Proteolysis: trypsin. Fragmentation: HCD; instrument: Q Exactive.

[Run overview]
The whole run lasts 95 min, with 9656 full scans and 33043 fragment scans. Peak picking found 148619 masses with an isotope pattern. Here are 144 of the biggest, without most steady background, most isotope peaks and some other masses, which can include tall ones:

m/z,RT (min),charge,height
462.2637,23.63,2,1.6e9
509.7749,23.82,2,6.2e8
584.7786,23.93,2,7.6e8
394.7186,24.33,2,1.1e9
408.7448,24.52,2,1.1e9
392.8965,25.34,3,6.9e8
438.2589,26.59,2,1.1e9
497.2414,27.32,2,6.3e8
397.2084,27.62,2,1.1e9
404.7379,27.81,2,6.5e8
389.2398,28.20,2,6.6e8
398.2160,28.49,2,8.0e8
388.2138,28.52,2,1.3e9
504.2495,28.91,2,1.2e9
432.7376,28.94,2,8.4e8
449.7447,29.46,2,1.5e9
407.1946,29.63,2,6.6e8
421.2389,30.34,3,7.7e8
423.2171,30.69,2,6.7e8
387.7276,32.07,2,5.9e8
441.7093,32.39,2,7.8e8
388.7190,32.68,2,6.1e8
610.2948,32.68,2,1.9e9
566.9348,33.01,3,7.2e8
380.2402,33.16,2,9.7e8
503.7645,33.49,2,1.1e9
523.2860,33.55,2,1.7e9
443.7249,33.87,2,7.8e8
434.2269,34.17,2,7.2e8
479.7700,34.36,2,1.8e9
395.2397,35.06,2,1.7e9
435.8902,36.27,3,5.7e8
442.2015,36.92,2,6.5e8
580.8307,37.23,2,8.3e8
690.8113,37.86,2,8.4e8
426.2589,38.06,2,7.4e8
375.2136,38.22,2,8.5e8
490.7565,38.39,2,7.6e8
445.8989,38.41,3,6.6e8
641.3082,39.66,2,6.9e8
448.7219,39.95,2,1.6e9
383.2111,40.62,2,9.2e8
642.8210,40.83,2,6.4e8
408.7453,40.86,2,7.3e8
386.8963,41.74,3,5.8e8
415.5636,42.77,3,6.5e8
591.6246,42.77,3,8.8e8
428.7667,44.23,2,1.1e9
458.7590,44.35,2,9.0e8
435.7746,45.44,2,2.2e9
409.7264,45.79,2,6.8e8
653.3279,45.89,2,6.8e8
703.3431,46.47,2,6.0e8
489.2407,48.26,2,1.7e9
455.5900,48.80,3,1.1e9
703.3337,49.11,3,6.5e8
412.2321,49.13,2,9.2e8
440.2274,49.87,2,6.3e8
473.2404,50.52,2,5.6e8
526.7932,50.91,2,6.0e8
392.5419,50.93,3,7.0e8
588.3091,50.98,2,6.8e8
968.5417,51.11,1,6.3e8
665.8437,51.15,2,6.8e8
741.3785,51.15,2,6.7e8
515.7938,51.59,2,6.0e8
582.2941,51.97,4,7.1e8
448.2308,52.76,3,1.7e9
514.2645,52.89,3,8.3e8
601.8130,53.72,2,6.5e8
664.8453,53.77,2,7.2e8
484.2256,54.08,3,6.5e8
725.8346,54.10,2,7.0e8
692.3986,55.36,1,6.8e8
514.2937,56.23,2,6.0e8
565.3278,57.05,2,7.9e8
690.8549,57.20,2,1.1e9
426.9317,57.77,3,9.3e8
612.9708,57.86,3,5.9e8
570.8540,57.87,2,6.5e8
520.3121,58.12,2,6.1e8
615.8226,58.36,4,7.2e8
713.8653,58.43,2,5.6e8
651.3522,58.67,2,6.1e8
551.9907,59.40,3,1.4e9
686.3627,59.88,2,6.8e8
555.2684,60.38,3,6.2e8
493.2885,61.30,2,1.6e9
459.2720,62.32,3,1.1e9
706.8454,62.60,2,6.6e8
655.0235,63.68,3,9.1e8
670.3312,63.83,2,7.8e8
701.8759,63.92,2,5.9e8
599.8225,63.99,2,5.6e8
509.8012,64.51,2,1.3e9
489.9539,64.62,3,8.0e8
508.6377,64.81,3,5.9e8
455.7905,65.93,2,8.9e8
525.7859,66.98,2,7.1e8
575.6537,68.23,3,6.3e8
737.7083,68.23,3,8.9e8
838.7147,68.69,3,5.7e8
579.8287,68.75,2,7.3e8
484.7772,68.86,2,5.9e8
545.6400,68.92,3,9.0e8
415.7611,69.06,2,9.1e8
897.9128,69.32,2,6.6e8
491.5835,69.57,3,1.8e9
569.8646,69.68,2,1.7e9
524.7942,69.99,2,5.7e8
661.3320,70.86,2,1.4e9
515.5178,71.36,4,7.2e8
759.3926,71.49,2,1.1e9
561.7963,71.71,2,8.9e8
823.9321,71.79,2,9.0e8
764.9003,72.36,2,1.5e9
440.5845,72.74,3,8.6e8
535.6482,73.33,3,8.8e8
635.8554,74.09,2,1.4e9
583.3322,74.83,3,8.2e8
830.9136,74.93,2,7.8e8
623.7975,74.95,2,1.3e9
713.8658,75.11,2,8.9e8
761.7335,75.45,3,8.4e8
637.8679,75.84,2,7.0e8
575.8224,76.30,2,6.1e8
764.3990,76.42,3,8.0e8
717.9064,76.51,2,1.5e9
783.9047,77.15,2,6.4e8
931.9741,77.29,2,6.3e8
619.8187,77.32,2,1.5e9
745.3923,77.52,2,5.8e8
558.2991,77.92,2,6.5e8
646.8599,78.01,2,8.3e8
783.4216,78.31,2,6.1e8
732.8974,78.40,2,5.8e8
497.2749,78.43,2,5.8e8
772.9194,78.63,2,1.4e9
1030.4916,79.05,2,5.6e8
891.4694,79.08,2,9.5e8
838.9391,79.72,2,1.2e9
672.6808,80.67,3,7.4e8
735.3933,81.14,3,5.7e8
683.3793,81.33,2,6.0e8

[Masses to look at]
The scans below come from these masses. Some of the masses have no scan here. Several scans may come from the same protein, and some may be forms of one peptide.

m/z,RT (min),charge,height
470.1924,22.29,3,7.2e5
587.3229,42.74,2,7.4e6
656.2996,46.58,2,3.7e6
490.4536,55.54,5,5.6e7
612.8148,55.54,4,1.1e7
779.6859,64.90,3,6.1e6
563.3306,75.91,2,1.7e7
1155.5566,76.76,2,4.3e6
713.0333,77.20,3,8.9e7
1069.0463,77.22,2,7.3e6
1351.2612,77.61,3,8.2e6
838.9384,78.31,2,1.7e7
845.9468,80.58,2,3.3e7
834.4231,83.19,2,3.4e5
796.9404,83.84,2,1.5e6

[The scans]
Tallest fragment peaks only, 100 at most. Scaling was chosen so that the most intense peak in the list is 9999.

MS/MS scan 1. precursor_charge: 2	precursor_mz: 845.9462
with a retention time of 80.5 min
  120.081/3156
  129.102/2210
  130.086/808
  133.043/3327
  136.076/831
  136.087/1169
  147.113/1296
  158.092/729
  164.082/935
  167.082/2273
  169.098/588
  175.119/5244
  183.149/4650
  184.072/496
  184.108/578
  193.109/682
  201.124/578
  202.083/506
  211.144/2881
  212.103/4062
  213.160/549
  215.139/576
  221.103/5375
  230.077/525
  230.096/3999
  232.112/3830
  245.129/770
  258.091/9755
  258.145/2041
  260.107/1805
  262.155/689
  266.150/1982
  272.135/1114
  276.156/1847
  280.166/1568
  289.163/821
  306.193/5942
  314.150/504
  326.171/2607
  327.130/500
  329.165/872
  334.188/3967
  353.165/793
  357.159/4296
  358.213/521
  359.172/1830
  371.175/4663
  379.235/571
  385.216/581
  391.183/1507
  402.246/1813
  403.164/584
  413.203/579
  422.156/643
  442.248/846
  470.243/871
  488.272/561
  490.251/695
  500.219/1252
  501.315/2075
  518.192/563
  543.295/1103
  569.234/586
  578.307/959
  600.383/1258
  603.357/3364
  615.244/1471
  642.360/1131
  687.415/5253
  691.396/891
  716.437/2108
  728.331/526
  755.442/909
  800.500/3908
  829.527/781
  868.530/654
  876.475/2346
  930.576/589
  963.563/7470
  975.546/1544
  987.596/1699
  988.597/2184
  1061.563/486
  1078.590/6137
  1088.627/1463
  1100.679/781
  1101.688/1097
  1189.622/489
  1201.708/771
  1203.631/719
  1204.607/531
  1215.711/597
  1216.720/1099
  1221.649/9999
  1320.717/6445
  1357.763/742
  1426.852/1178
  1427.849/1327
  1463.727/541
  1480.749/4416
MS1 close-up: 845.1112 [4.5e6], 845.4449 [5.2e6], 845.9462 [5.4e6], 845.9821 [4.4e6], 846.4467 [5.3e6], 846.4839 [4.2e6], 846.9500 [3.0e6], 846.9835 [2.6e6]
Possible peptides:
1. LPC(+57.02)VE(+14.02)DYLSVVLNR (prob. 0.90)
Annotated peaks:
- 133.043: C(cam) immonium
- 136.076: Y immonium
- 158.092: y1-NH3
- 175.119: y1
- 183.149: a2
- 211.144: b2
- 272.135: y2-NH3
- 289.163: y2
- 353.165: b3-H2O
- 357.159: int(PC(+57.02)V)
- 371.175: b3
- 385.216: y3-NH3
- 402.246: y3
- 403.164: int(C(+57.02)VE(+14.02))
- 422.156: int(E(+14.02)DY)
- 442.248: a4
- 470.243: b4
- 500.219: int(PC(+57.02)VE(+14.02))
- 501.315: y4
- 518.192: int(C(+57.02)VE(+14.02)D)
- 600.383: y5
- 615.244: int(PC(+57.02)VE(+14.02)D)
- 687.415: y6
- 728.331: b6
- 800.500: y7
- 963.563: y8
- 1061.563: y9-NH3
- 1078.590: y9
- 1203.631: y10-H2O
- 1221.649: y10
- 1320.717: y11
- 1463.727: y12-NH3
- 1480.749: y12

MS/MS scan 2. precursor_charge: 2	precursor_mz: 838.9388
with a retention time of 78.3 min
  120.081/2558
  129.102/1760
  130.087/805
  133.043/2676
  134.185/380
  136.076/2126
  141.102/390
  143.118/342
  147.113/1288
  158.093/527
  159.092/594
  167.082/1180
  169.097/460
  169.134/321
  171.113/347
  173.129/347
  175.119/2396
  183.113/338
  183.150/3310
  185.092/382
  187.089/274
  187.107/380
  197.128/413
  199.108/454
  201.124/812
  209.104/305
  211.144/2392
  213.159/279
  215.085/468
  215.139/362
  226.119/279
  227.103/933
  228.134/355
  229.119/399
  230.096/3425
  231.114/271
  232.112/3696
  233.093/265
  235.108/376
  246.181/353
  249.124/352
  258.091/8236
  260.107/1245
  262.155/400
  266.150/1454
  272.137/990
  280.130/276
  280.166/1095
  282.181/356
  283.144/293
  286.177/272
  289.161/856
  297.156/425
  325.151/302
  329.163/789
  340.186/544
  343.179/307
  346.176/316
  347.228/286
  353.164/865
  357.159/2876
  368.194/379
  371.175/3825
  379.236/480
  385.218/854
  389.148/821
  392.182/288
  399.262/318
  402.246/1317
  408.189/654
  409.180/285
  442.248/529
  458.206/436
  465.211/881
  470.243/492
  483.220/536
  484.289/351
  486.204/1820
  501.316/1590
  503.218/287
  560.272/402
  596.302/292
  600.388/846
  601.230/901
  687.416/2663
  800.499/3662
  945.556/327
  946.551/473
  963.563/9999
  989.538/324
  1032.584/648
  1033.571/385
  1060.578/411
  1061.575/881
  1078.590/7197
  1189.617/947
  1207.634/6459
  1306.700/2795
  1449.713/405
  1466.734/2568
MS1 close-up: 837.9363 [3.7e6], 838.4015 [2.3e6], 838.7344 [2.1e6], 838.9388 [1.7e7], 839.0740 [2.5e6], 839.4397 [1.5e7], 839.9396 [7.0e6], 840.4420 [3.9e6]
Compared with scan 1, the neutral mass is about 14.01 Da lighter. The peaks in common include scan 1's y2, y3, y4, y5, y6, y7, y8 and y9. Moved by the same mass: scan 1's y10 to 1207.634, y11 to 1306.700, y12 to 1466.734.
Possible peptides:
1. LPC(+57.02)VEDYLSVVLNR (prob. 0.99)
Annotated peaks:
- 133.043: C(cam) immonium
- 136.076: Y immonium
- 158.093: y1-NH3
- 169.097: int(SV-H2O)
- 173.129: int(LS-CO)
- 175.119: y1
- 183.113: int(LS-H2O)
- 183.150: a2
- 187.107: int(SV)
- 201.124: int(LS)
- 211.144: b2
- 213.159: int(VL)
- 228.134: int(LN)
- 229.119: int(VE)
- 230.096: int(PC(+57.02)-CO)
- 232.112: int(C(+57.02)V-CO)
- 258.091: int(PC(+57.02))
- 260.107: int(C(+57.02)V)
- 272.137: y2-NH3
- 286.177: int(SVV)
- 289.161: y2
- 343.179: a3
- 353.164: b3-H2O
- 357.159: int(PC(+57.02)V)
- 371.175: b3
- 385.218: y3-NH3
- 389.148: int(C(+57.02)VE)
- 392.182: int(DYL)
- 399.262: int(LSVV)
- 402.246: y3
- 442.248: a4
- 470.243: b4
- 484.289: y4-NH3
- 486.204: int(PC(+57.02)VE)
- 501.316: y4
- 600.388: y5
- 601.230: int(PC(+57.02)VED)
- 687.416: y6
- 800.499: y7
- 945.556: y8-H2O
- 963.563: y8
- 1060.578: y9-H2O
- 1078.590: y9
- 1189.617: y10-H2O
- 1207.634: y10
- 1306.700: y11
- 1449.713: y12-NH3
- 1466.734: y12

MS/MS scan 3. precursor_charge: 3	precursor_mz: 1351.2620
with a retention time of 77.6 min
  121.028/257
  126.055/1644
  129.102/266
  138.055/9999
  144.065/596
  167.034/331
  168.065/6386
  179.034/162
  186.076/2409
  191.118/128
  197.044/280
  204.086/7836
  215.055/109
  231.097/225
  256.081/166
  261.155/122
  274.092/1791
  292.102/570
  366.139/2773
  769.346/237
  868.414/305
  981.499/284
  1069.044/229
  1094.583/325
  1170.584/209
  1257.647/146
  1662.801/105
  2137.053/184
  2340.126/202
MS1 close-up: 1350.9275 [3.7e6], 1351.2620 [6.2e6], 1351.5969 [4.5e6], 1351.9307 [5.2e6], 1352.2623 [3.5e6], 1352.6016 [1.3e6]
Possible peptides:
1. TEVSTNHVLIYFEELTN(+1913.68)K via the M+1 peak (prob. 0.90)
Annotated peaks:
- 129.102: y1-H2O
- 138.055: HexNAc fragment oxonium
- 144.065: HexNAc fragment oxonium
- 168.065: HexNAc-2H2O oxonium
- 186.076: HexNAc-H2O oxonium
- 204.086: HexNAc oxonium
- 231.097: b2
- 261.155: y2
- 274.092: NeuAc-H2O oxonium
- 292.102: NeuAc oxonium
- 366.139: HexHexNAc oxonium
- 769.346: b7
- 868.414: b8
- 981.499: b9
- 1069.044: Y0²⁺
- 1094.583: b10
- 1170.584: Y1²⁺
- 1257.647: b11
- 1662.801: b14

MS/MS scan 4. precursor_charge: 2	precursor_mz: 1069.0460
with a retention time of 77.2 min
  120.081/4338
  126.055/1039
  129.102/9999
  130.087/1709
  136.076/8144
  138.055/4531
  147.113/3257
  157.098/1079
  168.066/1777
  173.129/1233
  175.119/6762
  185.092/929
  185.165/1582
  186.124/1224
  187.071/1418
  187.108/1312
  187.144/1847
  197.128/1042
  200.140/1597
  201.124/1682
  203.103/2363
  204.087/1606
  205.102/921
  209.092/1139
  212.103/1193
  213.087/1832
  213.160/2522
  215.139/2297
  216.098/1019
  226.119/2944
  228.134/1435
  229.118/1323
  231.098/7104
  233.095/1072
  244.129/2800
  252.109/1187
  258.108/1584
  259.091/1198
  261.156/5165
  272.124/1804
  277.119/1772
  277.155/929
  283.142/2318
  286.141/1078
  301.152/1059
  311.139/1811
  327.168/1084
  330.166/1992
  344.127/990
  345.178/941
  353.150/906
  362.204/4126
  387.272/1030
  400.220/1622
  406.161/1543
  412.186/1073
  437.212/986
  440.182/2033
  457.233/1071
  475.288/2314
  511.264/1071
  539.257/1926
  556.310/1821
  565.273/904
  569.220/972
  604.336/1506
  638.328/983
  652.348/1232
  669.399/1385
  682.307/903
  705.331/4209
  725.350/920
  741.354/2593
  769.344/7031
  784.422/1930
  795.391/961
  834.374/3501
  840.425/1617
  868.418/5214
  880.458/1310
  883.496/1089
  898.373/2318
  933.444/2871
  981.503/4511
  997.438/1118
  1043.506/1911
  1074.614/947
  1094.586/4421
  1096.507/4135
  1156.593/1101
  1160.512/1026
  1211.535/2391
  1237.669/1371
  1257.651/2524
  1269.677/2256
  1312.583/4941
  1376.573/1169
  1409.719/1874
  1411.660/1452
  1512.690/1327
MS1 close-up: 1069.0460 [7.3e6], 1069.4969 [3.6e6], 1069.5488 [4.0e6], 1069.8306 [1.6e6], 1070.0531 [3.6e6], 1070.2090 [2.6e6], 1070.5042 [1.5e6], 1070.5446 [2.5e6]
Possible peptides:
1. TEVSTNHVLIYFEELTNK (prob. 0.99)
Annotated peaks:
- 120.081: F immonium
- 129.102: y1-H2O
- 130.087: y1-NH3
- 136.076: Y immonium
- 147.113: y1
- 203.103: a2
- 213.087: b2-H2O
- 231.098: b2
- 244.129: y2-NH3
- 261.156: y2
- 330.166: b3
- 345.178: y3-NH3
- 362.204: y3
- 406.161: int(FEE)
- 440.182: int(YFE)
- 475.288: y4
- 604.336: y5
- 741.354: a7
- 769.344: b7
- 840.425: a8
- 868.418: b8
- 981.503: b9
- 1043.506: y8
- 1094.586: b10
- 1156.593: y9
- 1257.651: b11
- 1269.677: y10

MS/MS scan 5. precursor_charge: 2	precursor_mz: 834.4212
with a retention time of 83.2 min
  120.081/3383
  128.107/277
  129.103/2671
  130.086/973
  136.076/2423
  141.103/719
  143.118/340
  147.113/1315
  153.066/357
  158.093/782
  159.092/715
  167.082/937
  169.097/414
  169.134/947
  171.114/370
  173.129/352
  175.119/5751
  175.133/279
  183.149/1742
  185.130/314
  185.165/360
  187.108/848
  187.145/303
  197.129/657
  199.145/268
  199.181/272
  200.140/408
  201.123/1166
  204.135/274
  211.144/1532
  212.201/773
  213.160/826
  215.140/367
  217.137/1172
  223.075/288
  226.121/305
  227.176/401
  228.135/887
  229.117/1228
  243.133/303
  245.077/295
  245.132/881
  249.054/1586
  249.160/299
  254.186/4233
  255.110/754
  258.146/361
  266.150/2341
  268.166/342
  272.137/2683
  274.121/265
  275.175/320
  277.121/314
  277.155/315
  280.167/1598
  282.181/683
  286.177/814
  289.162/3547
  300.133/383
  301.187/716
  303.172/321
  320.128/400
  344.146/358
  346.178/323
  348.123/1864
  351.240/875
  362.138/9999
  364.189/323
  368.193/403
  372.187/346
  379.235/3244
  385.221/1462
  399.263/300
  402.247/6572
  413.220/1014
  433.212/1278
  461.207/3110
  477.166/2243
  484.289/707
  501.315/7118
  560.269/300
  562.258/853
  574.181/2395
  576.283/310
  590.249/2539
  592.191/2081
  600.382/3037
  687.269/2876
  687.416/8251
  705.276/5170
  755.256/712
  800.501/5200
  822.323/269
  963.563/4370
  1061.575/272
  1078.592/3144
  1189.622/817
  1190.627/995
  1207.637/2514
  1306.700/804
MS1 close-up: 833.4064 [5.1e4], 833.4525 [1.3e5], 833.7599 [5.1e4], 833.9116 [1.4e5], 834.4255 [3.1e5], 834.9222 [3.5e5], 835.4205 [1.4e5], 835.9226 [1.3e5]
Compared with scan 2, this peptide measures about 9.04 Da lighter. Shared peaks include scan 2's y4, y5, y6, y7, y8, y9, y10 and y11. Shifted by that mass: that scan's b3 to 362.138, b4 to 461.207.
Possible peptides:
1. LPC(+47.98)VEDYLSVVLNR (prob. 0.90)
Annotated peaks:
- 136.076: Y immonium
- 158.093: y1-NH3
- 169.097: int(SV-H2O)
- 173.129: int(LS-CO)
- 175.119: y1
- 183.149: a2
- 185.165: int(VL-CO)
- 187.108: int(SV)
- 199.145: int(VV)
- 200.140: int(LN-CO)
- 201.123: int(LS)
- 211.144: b2
- 213.160: int(VL)
- 228.135: int(LN)
- 229.117: int(VE)
- 245.077: int(ED)
- 249.054: int(PC(+47.98))
- 249.160: int(YL-CO)
- 268.166: int(SVV-H2O)
- 272.137: y2-NH3
- 277.155: int(YL)
- 286.177: int(SVV)
- 289.162: y2
- 344.146: int(VED)
- 346.178: int(YLS-H2O)
- 348.123: int(PC(+47.98)V)
- 362.138: b3
- 364.189: int(YLS)
- 385.221: y3-NH3
- 399.263: int(LSVV)
- 402.247: y3
- 433.212: a4
- 461.207: b4
- 477.166: int(PC(+47.98)VE)
- 484.289: y4-NH3
- 501.315: y4
- 562.258: a5
- 590.249: b5
- 592.191: int(PC(+47.98)VED)
- 600.382: y5
- 687.269: b6-H2O
- 687.416: y6
- 705.276: b6
- 755.256: int(PC(+47.98)VEDY)
- 800.501: y7
- 963.563: y8
- 1078.592: y9
- 1189.622: y10-H2O
- 1190.627: y10-H2O M+1
- 1207.637: y10
- 1306.700: y11

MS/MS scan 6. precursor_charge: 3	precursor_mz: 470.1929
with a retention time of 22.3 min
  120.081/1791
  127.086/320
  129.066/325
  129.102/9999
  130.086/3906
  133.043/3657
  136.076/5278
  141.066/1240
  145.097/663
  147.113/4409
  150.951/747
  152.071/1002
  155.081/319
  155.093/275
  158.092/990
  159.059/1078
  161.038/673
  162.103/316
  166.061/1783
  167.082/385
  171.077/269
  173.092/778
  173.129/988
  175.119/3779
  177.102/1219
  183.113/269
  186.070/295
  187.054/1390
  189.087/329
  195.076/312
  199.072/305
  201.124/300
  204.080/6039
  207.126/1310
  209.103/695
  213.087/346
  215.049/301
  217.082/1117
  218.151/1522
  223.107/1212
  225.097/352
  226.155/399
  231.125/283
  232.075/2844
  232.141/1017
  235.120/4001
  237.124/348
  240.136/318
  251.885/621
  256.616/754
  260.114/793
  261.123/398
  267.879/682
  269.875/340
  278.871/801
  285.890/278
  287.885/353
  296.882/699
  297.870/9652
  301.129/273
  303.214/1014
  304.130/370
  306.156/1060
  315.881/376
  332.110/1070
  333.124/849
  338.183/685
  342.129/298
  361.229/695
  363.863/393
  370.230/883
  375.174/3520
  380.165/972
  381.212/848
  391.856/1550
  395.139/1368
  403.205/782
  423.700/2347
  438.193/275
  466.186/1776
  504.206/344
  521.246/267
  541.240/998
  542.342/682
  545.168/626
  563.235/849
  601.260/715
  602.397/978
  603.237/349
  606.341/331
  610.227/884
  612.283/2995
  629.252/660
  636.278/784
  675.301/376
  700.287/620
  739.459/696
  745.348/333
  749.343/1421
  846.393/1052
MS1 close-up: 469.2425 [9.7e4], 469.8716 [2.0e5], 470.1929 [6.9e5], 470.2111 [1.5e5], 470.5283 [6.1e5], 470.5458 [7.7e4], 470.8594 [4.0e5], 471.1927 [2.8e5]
Possible peptides:
1. C(+57.02)ATDDPHAC(+57.02)YAK (prob. 0.99)
Annotated peaks:
- 129.102: y1-H2O
- 130.086: y1-NH3
- 133.043: a1
- 136.076: Y immonium
- 147.113: y1
- 201.124: y2-NH3
- 204.080: a2
- 218.151: y2
- 232.075: b2
- 306.156: int(PHA)
- 332.110: int(TDD)
- 333.124: b3
- 375.174: y6²⁺
- 381.212: y3
- 395.139: int(AC(+57.02)Y)
- 423.700: y7²⁺
- 466.186: int(PHAC(+57.02))
- 541.240: y4
- 545.168: b5-H2O
- 612.283: y5
- 629.252: int(PHAC(+57.02)Y)
- 700.287: int(PHAC(+57.02)YA)
- 749.343: y6
- 846.393: y7

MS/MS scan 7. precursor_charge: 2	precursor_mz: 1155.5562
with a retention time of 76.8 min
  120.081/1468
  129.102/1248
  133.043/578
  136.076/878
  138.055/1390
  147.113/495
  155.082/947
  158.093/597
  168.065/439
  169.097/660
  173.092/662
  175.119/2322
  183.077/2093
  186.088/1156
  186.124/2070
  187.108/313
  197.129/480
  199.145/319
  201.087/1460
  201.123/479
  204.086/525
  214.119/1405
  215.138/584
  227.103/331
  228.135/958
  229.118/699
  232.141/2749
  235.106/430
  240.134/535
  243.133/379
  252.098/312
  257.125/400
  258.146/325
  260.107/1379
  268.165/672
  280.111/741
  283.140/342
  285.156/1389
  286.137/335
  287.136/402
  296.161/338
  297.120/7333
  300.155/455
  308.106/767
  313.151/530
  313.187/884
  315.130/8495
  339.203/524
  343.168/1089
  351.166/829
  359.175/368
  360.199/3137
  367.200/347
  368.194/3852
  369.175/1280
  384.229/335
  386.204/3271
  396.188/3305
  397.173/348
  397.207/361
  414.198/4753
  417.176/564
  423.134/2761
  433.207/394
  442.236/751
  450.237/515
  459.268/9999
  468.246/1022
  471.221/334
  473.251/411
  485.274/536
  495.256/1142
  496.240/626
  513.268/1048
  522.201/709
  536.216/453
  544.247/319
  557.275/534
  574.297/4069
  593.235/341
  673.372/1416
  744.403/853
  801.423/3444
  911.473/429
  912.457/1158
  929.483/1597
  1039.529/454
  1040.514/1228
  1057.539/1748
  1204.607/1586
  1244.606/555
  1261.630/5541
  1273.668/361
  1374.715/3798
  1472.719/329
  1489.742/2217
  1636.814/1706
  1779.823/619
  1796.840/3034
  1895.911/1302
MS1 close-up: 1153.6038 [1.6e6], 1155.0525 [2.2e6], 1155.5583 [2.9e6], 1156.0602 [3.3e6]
Possible peptides:
1. EANVVC(+57.02)FDLGFQQGAVDVQGR via the M+1 peak (prob. 0.99)
Annotated peaks:
- 120.081: F immonium
- 133.043: C(cam) immonium
- 158.093: y1-NH3
- 173.092: a2
- 175.119: y1
- 183.077: b2-H2O
- 186.088: int(AN)
- 186.124: int(NV-CO)
- 199.145: int(VV)
- 201.087: b2
- 201.123: int(DL-CO)
- 214.119: int(NV)
- 228.135: int(VQ)
- 229.118: int(DL)
- 232.141: y2
- 257.125: int(QQ)
- 260.107: int(VC(+57.02))
- 280.111: int(C(+57.02)F-CO)
- 285.156: int(ANV)
- 287.136: a3
- 297.120: b3-H2O
- 308.106: int(C(+57.02)F)
- 313.187: int(NVV)
- 315.130: b3
- 359.175: int(VVC(+57.02))
- 360.199: y3
- 386.204: a4
- 396.188: b4-H2O
- 397.173: b4-NH3
- 414.198: b4
- 423.134: int(C(+57.02)FD)
- 433.207: int(FDLG)
- 459.268: y4
- 485.274: a5
- 495.256: b5-H2O
- 496.240: b5-NH3
- 513.268: b5
- 522.201: int(VC(+57.02)FD)
- 536.216: int(C(+57.02)FDL)
- 557.275: y5-NH3
- 574.297: y5
- 744.403: y7
- 801.423: y8
- 911.473: y9-H2O
- 912.457: y9-NH3
- 929.483: y9
- 1039.529: y10-H2O
- 1040.514: y10-NH3
- 1057.539: y10
- 1204.607: y11
- 1244.606: y12-NH3
- 1261.630: y12
- 1374.715: y13
- 1472.719: y14-NH3
- 1489.742: y14
- 1636.814: y15
- 1779.823: y16-NH3
- 1796.840: y16
- 1895.911: y17

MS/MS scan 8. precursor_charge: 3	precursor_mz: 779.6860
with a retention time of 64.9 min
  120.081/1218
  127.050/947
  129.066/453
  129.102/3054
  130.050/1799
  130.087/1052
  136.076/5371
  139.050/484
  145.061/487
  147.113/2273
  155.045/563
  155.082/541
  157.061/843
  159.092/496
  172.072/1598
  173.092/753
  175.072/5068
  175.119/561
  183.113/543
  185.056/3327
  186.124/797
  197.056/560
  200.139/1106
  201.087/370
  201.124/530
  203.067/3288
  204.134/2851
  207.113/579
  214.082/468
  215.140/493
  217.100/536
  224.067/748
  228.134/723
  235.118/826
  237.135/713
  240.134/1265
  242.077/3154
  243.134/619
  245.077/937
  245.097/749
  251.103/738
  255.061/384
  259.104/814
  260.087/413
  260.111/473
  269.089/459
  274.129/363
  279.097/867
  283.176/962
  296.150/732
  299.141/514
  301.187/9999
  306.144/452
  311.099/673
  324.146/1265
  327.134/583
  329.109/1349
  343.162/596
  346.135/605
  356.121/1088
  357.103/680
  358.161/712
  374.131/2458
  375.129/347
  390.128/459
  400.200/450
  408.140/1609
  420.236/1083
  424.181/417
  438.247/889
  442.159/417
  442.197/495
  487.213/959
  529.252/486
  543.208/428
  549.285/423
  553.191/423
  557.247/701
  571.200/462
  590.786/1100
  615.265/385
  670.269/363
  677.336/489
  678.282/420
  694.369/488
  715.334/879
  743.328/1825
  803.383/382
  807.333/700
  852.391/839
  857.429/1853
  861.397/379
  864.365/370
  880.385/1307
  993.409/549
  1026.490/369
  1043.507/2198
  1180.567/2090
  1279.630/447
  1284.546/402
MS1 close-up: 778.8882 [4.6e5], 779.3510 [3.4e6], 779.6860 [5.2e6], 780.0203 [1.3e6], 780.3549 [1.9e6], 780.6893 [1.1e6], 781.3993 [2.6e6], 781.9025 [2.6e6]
Possible peptides:
1. DSGNIEDYYVHWYQQHPGK via the M+1 peak (prob. 0.99)
Annotated peaks:
- 127.050: int(SG-H2O)
- 129.102: y1-H2O
- 130.087: y1-NH3
- 136.076: Y immonium
- 145.061: int(SG)
- 147.113: y1
- 155.082: int(PG)
- 159.092: W immonium
- 172.072: int(GN)
- 175.072: a2
- 185.056: b2-H2O
- 186.124: y2-H2O
- 200.139: int(NI-CO)
- 203.067: b2
- 204.134: y2
- 215.140: int(IE-CO)
- 228.134: int(NI)
- 235.118: int(HP)
- 237.135: int(VH)
- 242.077: b3-H2O
- 243.134: int(IE)
- 245.077: int(ED)
- 251.103: int(DY-CO)
- 259.104: int(SGN)
- 260.087: b3
- 279.097: int(DY)
- 283.176: y3-H2O
- 296.150: int(HW-CO)
- 299.141: int(YY-CO)
- 301.187: y3
- 324.146: int(HW)
- 327.134: int(YY)
- 346.135: a4
- 356.121: b4-H2O
- 357.103: b4-NH3
- 358.161: int(IED)
- 374.131: b4
- 390.128: int(EDY-H2O)
- 400.200: int(YVH)
- 408.140: int(EDY)
- 420.236: y4-H2O
- 438.247: y4
- 442.159: int(DYY)
- 487.213: b5
- 557.247: int(YQQH)
- 571.200: int(EDYY)
- 590.786: y9²⁺
- 615.265: int(HWYQ)
- 677.336: y6-NH3
- 694.369: y6
- 803.383: y12²⁺
- 852.391: y13-NH3²⁺
- 857.429: y7
- 1026.490: y8-NH3
- 1043.507: y8
- 1180.567: y9
- 1279.630: y10

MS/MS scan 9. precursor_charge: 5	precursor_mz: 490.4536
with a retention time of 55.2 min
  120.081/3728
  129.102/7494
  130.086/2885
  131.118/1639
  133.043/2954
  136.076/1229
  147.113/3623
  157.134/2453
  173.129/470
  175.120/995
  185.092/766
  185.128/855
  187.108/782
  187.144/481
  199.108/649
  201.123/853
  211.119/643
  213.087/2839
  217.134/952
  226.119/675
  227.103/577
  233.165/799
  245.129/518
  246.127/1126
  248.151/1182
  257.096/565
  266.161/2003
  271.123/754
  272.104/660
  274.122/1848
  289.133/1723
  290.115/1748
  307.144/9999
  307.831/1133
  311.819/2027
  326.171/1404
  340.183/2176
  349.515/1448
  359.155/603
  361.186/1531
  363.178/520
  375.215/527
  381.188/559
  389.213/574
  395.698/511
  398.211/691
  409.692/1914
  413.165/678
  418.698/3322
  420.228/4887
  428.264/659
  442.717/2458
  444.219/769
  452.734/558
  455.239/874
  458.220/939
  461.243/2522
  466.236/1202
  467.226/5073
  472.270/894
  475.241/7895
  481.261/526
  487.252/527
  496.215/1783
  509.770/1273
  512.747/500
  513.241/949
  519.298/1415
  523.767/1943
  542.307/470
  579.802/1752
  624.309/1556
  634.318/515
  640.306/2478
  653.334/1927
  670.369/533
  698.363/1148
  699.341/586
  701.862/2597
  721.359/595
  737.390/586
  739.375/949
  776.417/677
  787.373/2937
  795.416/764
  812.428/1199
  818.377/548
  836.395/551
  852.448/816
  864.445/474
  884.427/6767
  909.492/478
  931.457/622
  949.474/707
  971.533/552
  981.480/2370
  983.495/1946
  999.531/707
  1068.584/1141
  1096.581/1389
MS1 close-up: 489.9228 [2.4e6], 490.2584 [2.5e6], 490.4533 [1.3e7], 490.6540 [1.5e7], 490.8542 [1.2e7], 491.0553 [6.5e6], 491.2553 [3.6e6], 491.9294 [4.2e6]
Possible peptides:
1. HKDDKPDLPPFARPEADVLC(+57.02)K (prob. 0.99)
Annotated peaks:
- 120.081: F immonium
- 129.102: y1-H2O
- 130.086: y1-NH3
- 133.043: C(cam) immonium
- 147.113: y1
- 185.092: int(PD-CO)
- 199.108: int(PE-CO)
- 213.087: int(PD)
- 217.134: int(PF-CO)
- 227.103: int(PE)
- 245.129: int(PF)
- 246.127: int(LC(+57.02)-CO)
- 248.151: b2-H2O
- 266.161: b2
- 274.122: int(LC(+57.02))
- 289.133: y2-H2O
- 290.115: y2-NH3
- 307.144: y2
- 326.171: int(PDL)
- 349.515: b9³⁺
- 359.155: int(KDD)
- 361.186: b6²⁺
- 363.178: b3-H2O
- 375.215: int(FAR)
- 381.188: b3
- 409.692: b7-H2O²⁺
- 413.165: int(PEAD)
- 418.698: b7²⁺
- 420.228: y3
- 466.236: y8²⁺
- 472.270: int(PFAR)
- 475.241: b8²⁺
- 487.252: int(KDDK)
- 496.215: b4
- 519.298: y4
- 523.767: b9²⁺
- 579.802: y10²⁺
- 624.309: b5
- 634.318: y5
- 653.334: y11²⁺
- 698.363: int(PFARPE)
- 701.862: y12²⁺
- 721.359: b6
- 818.377: b7-H2O
- 836.395: b7
- 864.445: y15²⁺
- 931.457: y8
- 949.474: b8

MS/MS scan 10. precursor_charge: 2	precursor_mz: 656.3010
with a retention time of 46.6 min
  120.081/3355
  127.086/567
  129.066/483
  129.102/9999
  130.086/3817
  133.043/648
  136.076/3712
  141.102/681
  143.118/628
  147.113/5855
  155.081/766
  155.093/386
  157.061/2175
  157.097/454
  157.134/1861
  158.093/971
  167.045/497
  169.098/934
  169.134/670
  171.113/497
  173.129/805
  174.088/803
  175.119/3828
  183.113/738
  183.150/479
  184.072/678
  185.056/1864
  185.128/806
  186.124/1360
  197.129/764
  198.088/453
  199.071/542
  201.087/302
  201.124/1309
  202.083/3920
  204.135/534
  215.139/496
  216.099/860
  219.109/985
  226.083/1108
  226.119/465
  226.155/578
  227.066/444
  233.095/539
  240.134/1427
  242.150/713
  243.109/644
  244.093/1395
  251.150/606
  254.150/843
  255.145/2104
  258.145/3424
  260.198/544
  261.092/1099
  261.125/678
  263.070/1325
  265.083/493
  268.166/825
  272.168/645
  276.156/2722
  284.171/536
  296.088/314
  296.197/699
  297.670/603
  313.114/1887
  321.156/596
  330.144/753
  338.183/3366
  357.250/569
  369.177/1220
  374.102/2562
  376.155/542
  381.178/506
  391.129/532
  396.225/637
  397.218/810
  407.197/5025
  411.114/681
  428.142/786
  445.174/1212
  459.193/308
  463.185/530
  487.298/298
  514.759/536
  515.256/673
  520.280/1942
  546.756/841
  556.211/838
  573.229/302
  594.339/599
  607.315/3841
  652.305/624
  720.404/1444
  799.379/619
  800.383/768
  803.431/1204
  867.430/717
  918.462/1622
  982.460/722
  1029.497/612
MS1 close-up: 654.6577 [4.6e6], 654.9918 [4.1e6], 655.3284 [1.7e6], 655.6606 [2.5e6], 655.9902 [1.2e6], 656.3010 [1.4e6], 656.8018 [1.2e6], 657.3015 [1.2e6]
Possible peptides:
1. SNQDM(+15.99)LSIMEK (prob. 0.99)
Annotated peaks:
- 129.102: y1-H2O
- 130.086: y1-NH3
- 147.113: y1
- 174.088: a2
- 184.072: b2-H2O
- 185.056: b2-NH3
- 202.083: b2
- 258.145: y2-H2O
- 276.156: y2
- 313.114: b3-NH3
- 330.144: b3
- 376.155: int(DM(+15.99)L)
- 391.129: int(QDM(+15.99))
- 407.197: y3
- 428.142: b4-NH3
- 445.174: b4
- 463.185: int(DM(+15.99)LS)
- 520.280: y4
- 546.756: y9-H2O²⁺
- 607.315: y5
- 720.404: y6
- 803.431: y7-CH4SO
- 867.430: y7
- 918.462: y8-CH4SO
- 982.460: y8

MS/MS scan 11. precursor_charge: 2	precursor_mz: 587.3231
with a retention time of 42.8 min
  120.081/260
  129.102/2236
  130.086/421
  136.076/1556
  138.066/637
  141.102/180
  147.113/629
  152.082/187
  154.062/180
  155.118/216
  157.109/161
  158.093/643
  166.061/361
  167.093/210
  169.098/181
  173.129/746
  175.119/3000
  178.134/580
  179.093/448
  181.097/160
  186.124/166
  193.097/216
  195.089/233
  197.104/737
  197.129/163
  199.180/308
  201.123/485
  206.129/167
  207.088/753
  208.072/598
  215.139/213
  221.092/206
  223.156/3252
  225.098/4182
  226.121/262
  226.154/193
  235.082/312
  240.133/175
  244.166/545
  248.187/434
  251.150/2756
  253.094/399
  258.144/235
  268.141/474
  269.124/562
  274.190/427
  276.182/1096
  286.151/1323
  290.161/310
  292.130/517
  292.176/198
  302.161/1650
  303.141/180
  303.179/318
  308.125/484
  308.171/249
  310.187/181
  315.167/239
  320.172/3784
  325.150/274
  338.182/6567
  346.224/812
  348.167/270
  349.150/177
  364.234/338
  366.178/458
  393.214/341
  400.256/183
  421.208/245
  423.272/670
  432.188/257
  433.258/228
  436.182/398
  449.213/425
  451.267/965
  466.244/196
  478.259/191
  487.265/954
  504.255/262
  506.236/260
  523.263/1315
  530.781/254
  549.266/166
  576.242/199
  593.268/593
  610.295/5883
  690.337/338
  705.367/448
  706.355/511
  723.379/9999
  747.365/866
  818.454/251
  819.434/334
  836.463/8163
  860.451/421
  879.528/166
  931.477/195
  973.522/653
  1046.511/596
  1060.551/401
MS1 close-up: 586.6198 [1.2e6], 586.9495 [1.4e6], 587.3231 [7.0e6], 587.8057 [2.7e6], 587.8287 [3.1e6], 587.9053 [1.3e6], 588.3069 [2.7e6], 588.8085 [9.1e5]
Possible peptides:
1. ISHLISGYQR (prob. 0.99)
Annotated peaks:
- 136.076: Y immonium
- 157.109: y1-H2O
- 158.093: y1-NH3
- 173.129: a2
- 175.119: y1
- 193.097: int(GY-CO)
- 197.104: int(SH-CO)
- 201.123: b2
- 207.088: int(SH-H2O)
- 221.092: int(GY)
- 223.156: int(HL-CO)
- 225.098: int(SH)
- 240.133: int(ISG-H2O)
- 251.150: int(HL)
- 258.144: int(ISG)
- 286.151: y2-NH3
- 292.130: int(YQ)
- 303.179: y2
- 308.125: int(SGY)
- 310.187: a3
- 320.172: b3-H2O
- 338.182: b3
- 349.150: int(GYQ)
- 364.234: int(HLI)
- 421.208: int(ISGY)
- 423.272: a4
- 433.258: b4-H2O
- 436.182: int(SGYQ)
- 449.213: y3-NH3
- 451.267: b4
- 466.244: y3
- 478.259: y8-H2O²⁺
- 487.265: y8²⁺
- 506.236: y4-NH3
- 523.263: y4
- 530.781: y9²⁺
- 593.268: y5-NH3
- 610.295: y5
- 705.367: y6-H2O
- 706.355: y6-NH3
- 723.379: y6
- 818.454: y7-H2O
- 819.434: y7-NH3
- 836.463: y7
- 973.522: y8
- 1060.551: y9

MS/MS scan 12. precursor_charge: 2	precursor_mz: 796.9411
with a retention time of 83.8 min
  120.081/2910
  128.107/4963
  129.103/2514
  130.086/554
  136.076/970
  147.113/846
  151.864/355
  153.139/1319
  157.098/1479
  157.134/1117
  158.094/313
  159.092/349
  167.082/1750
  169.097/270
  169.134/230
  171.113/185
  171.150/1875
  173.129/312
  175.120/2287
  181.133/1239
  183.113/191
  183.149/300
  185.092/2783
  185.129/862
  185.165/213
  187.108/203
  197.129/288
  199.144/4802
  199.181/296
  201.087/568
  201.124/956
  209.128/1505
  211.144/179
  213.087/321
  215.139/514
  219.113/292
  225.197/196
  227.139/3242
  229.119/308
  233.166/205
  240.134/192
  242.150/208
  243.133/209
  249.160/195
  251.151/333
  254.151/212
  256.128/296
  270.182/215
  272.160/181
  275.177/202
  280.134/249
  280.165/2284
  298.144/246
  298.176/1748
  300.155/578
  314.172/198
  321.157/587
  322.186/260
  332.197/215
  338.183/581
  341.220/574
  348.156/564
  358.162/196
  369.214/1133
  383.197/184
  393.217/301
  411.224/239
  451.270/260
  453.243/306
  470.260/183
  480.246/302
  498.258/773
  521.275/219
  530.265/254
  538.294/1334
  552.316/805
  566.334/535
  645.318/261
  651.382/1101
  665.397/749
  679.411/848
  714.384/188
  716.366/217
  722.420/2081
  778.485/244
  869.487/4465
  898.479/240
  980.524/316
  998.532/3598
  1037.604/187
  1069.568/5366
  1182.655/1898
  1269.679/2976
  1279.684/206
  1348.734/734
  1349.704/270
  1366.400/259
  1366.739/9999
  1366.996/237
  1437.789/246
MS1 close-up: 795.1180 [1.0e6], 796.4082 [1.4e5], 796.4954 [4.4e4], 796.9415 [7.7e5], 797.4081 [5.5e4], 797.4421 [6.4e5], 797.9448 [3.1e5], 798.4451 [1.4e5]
Possible peptides:
1. (+42.01)-IAPSLAEFALSLYR (prob. 0.80)
2. anything else (prob. 0.20)
Annotated peaks:
- 120.081: F immonium
- 128.107: a1
- 136.076: Y immonium
- 157.098: int(PS-CO)
- 157.134: int(LA-CO)
- 158.094: y1-NH3
- 167.082: int(PS-H2O)
- 169.097: int(AP)
- 173.129: int(SL-CO)
- 175.120: y1
- 183.113: int(SL-H2O)
- 185.092: int(PS)
- 185.129: int(LA)
- 199.144: a2
- 201.087: int(AE)
- 201.124: int(SL)
- 209.128: b2-H2O
- 219.113: int(FA)
- 227.139: b2
- 254.151: int(SLA-H2O)
- 256.128: int(APS)
- 272.160: int(SLA)
- 280.165: int(PSL-H2O)
- 298.176: int(PSL)
- 314.172: int(LAE)
- 321.157: y2-NH3
- 332.197: int(FAL)
- 338.183: y2
- 348.156: int(AEF)
- 369.214: int(APSL)
- 393.217: b4-H2O
- 411.224: b4
- 451.270: y3
- 498.258: int(PSLAE)
- 521.275: y4-NH3
- 538.294: y4
- 651.382: y5
- 722.420: y6
- 869.487: y7
- 980.524: y8-H2O
- 998.532: y8
- 1069.568: y9
- 1182.655: y10
- 1269.679: y11
- 1348.734: y12-H2O
- 1349.704: y12-NH3
- 1366.739: y12

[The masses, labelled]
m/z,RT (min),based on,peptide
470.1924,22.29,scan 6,C(+57.02)ATDDPHAC(+57.02)YAK
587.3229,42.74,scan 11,ISHLISGYQR
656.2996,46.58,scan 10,SNQDM(+15.99)LSIMEK
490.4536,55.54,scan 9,HKDDKPDLPPFARPEADVLC(+57.02)K
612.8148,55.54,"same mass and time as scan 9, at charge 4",HKDDKPDLPPFARPEADVLC(+57.02)K
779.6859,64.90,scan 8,DSGNIEDYYVHWYQQHPGK via the M+1 peak
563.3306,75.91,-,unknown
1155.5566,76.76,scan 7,EANVVC(+57.02)FDLGFQQGAVDVQGR via the M+1 peak
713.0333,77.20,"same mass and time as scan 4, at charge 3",TEVSTNHVLIYFEELTNK
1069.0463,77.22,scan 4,TEVSTNHVLIYFEELTNK
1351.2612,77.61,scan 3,TEVSTNHVLIYFEELTN(+1913.68)K via the M+1 peak
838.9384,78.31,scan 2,LPC(+57.02)VEDYLSVVLNR
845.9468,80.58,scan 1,LPC(+57.02)VE(+14.02)DYLSVVLNR
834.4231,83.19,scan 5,LPC(+47.98)VEDYLSVVLNR
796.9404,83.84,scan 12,(+42.01)-IAPSLAEFALSLYR (uncertain)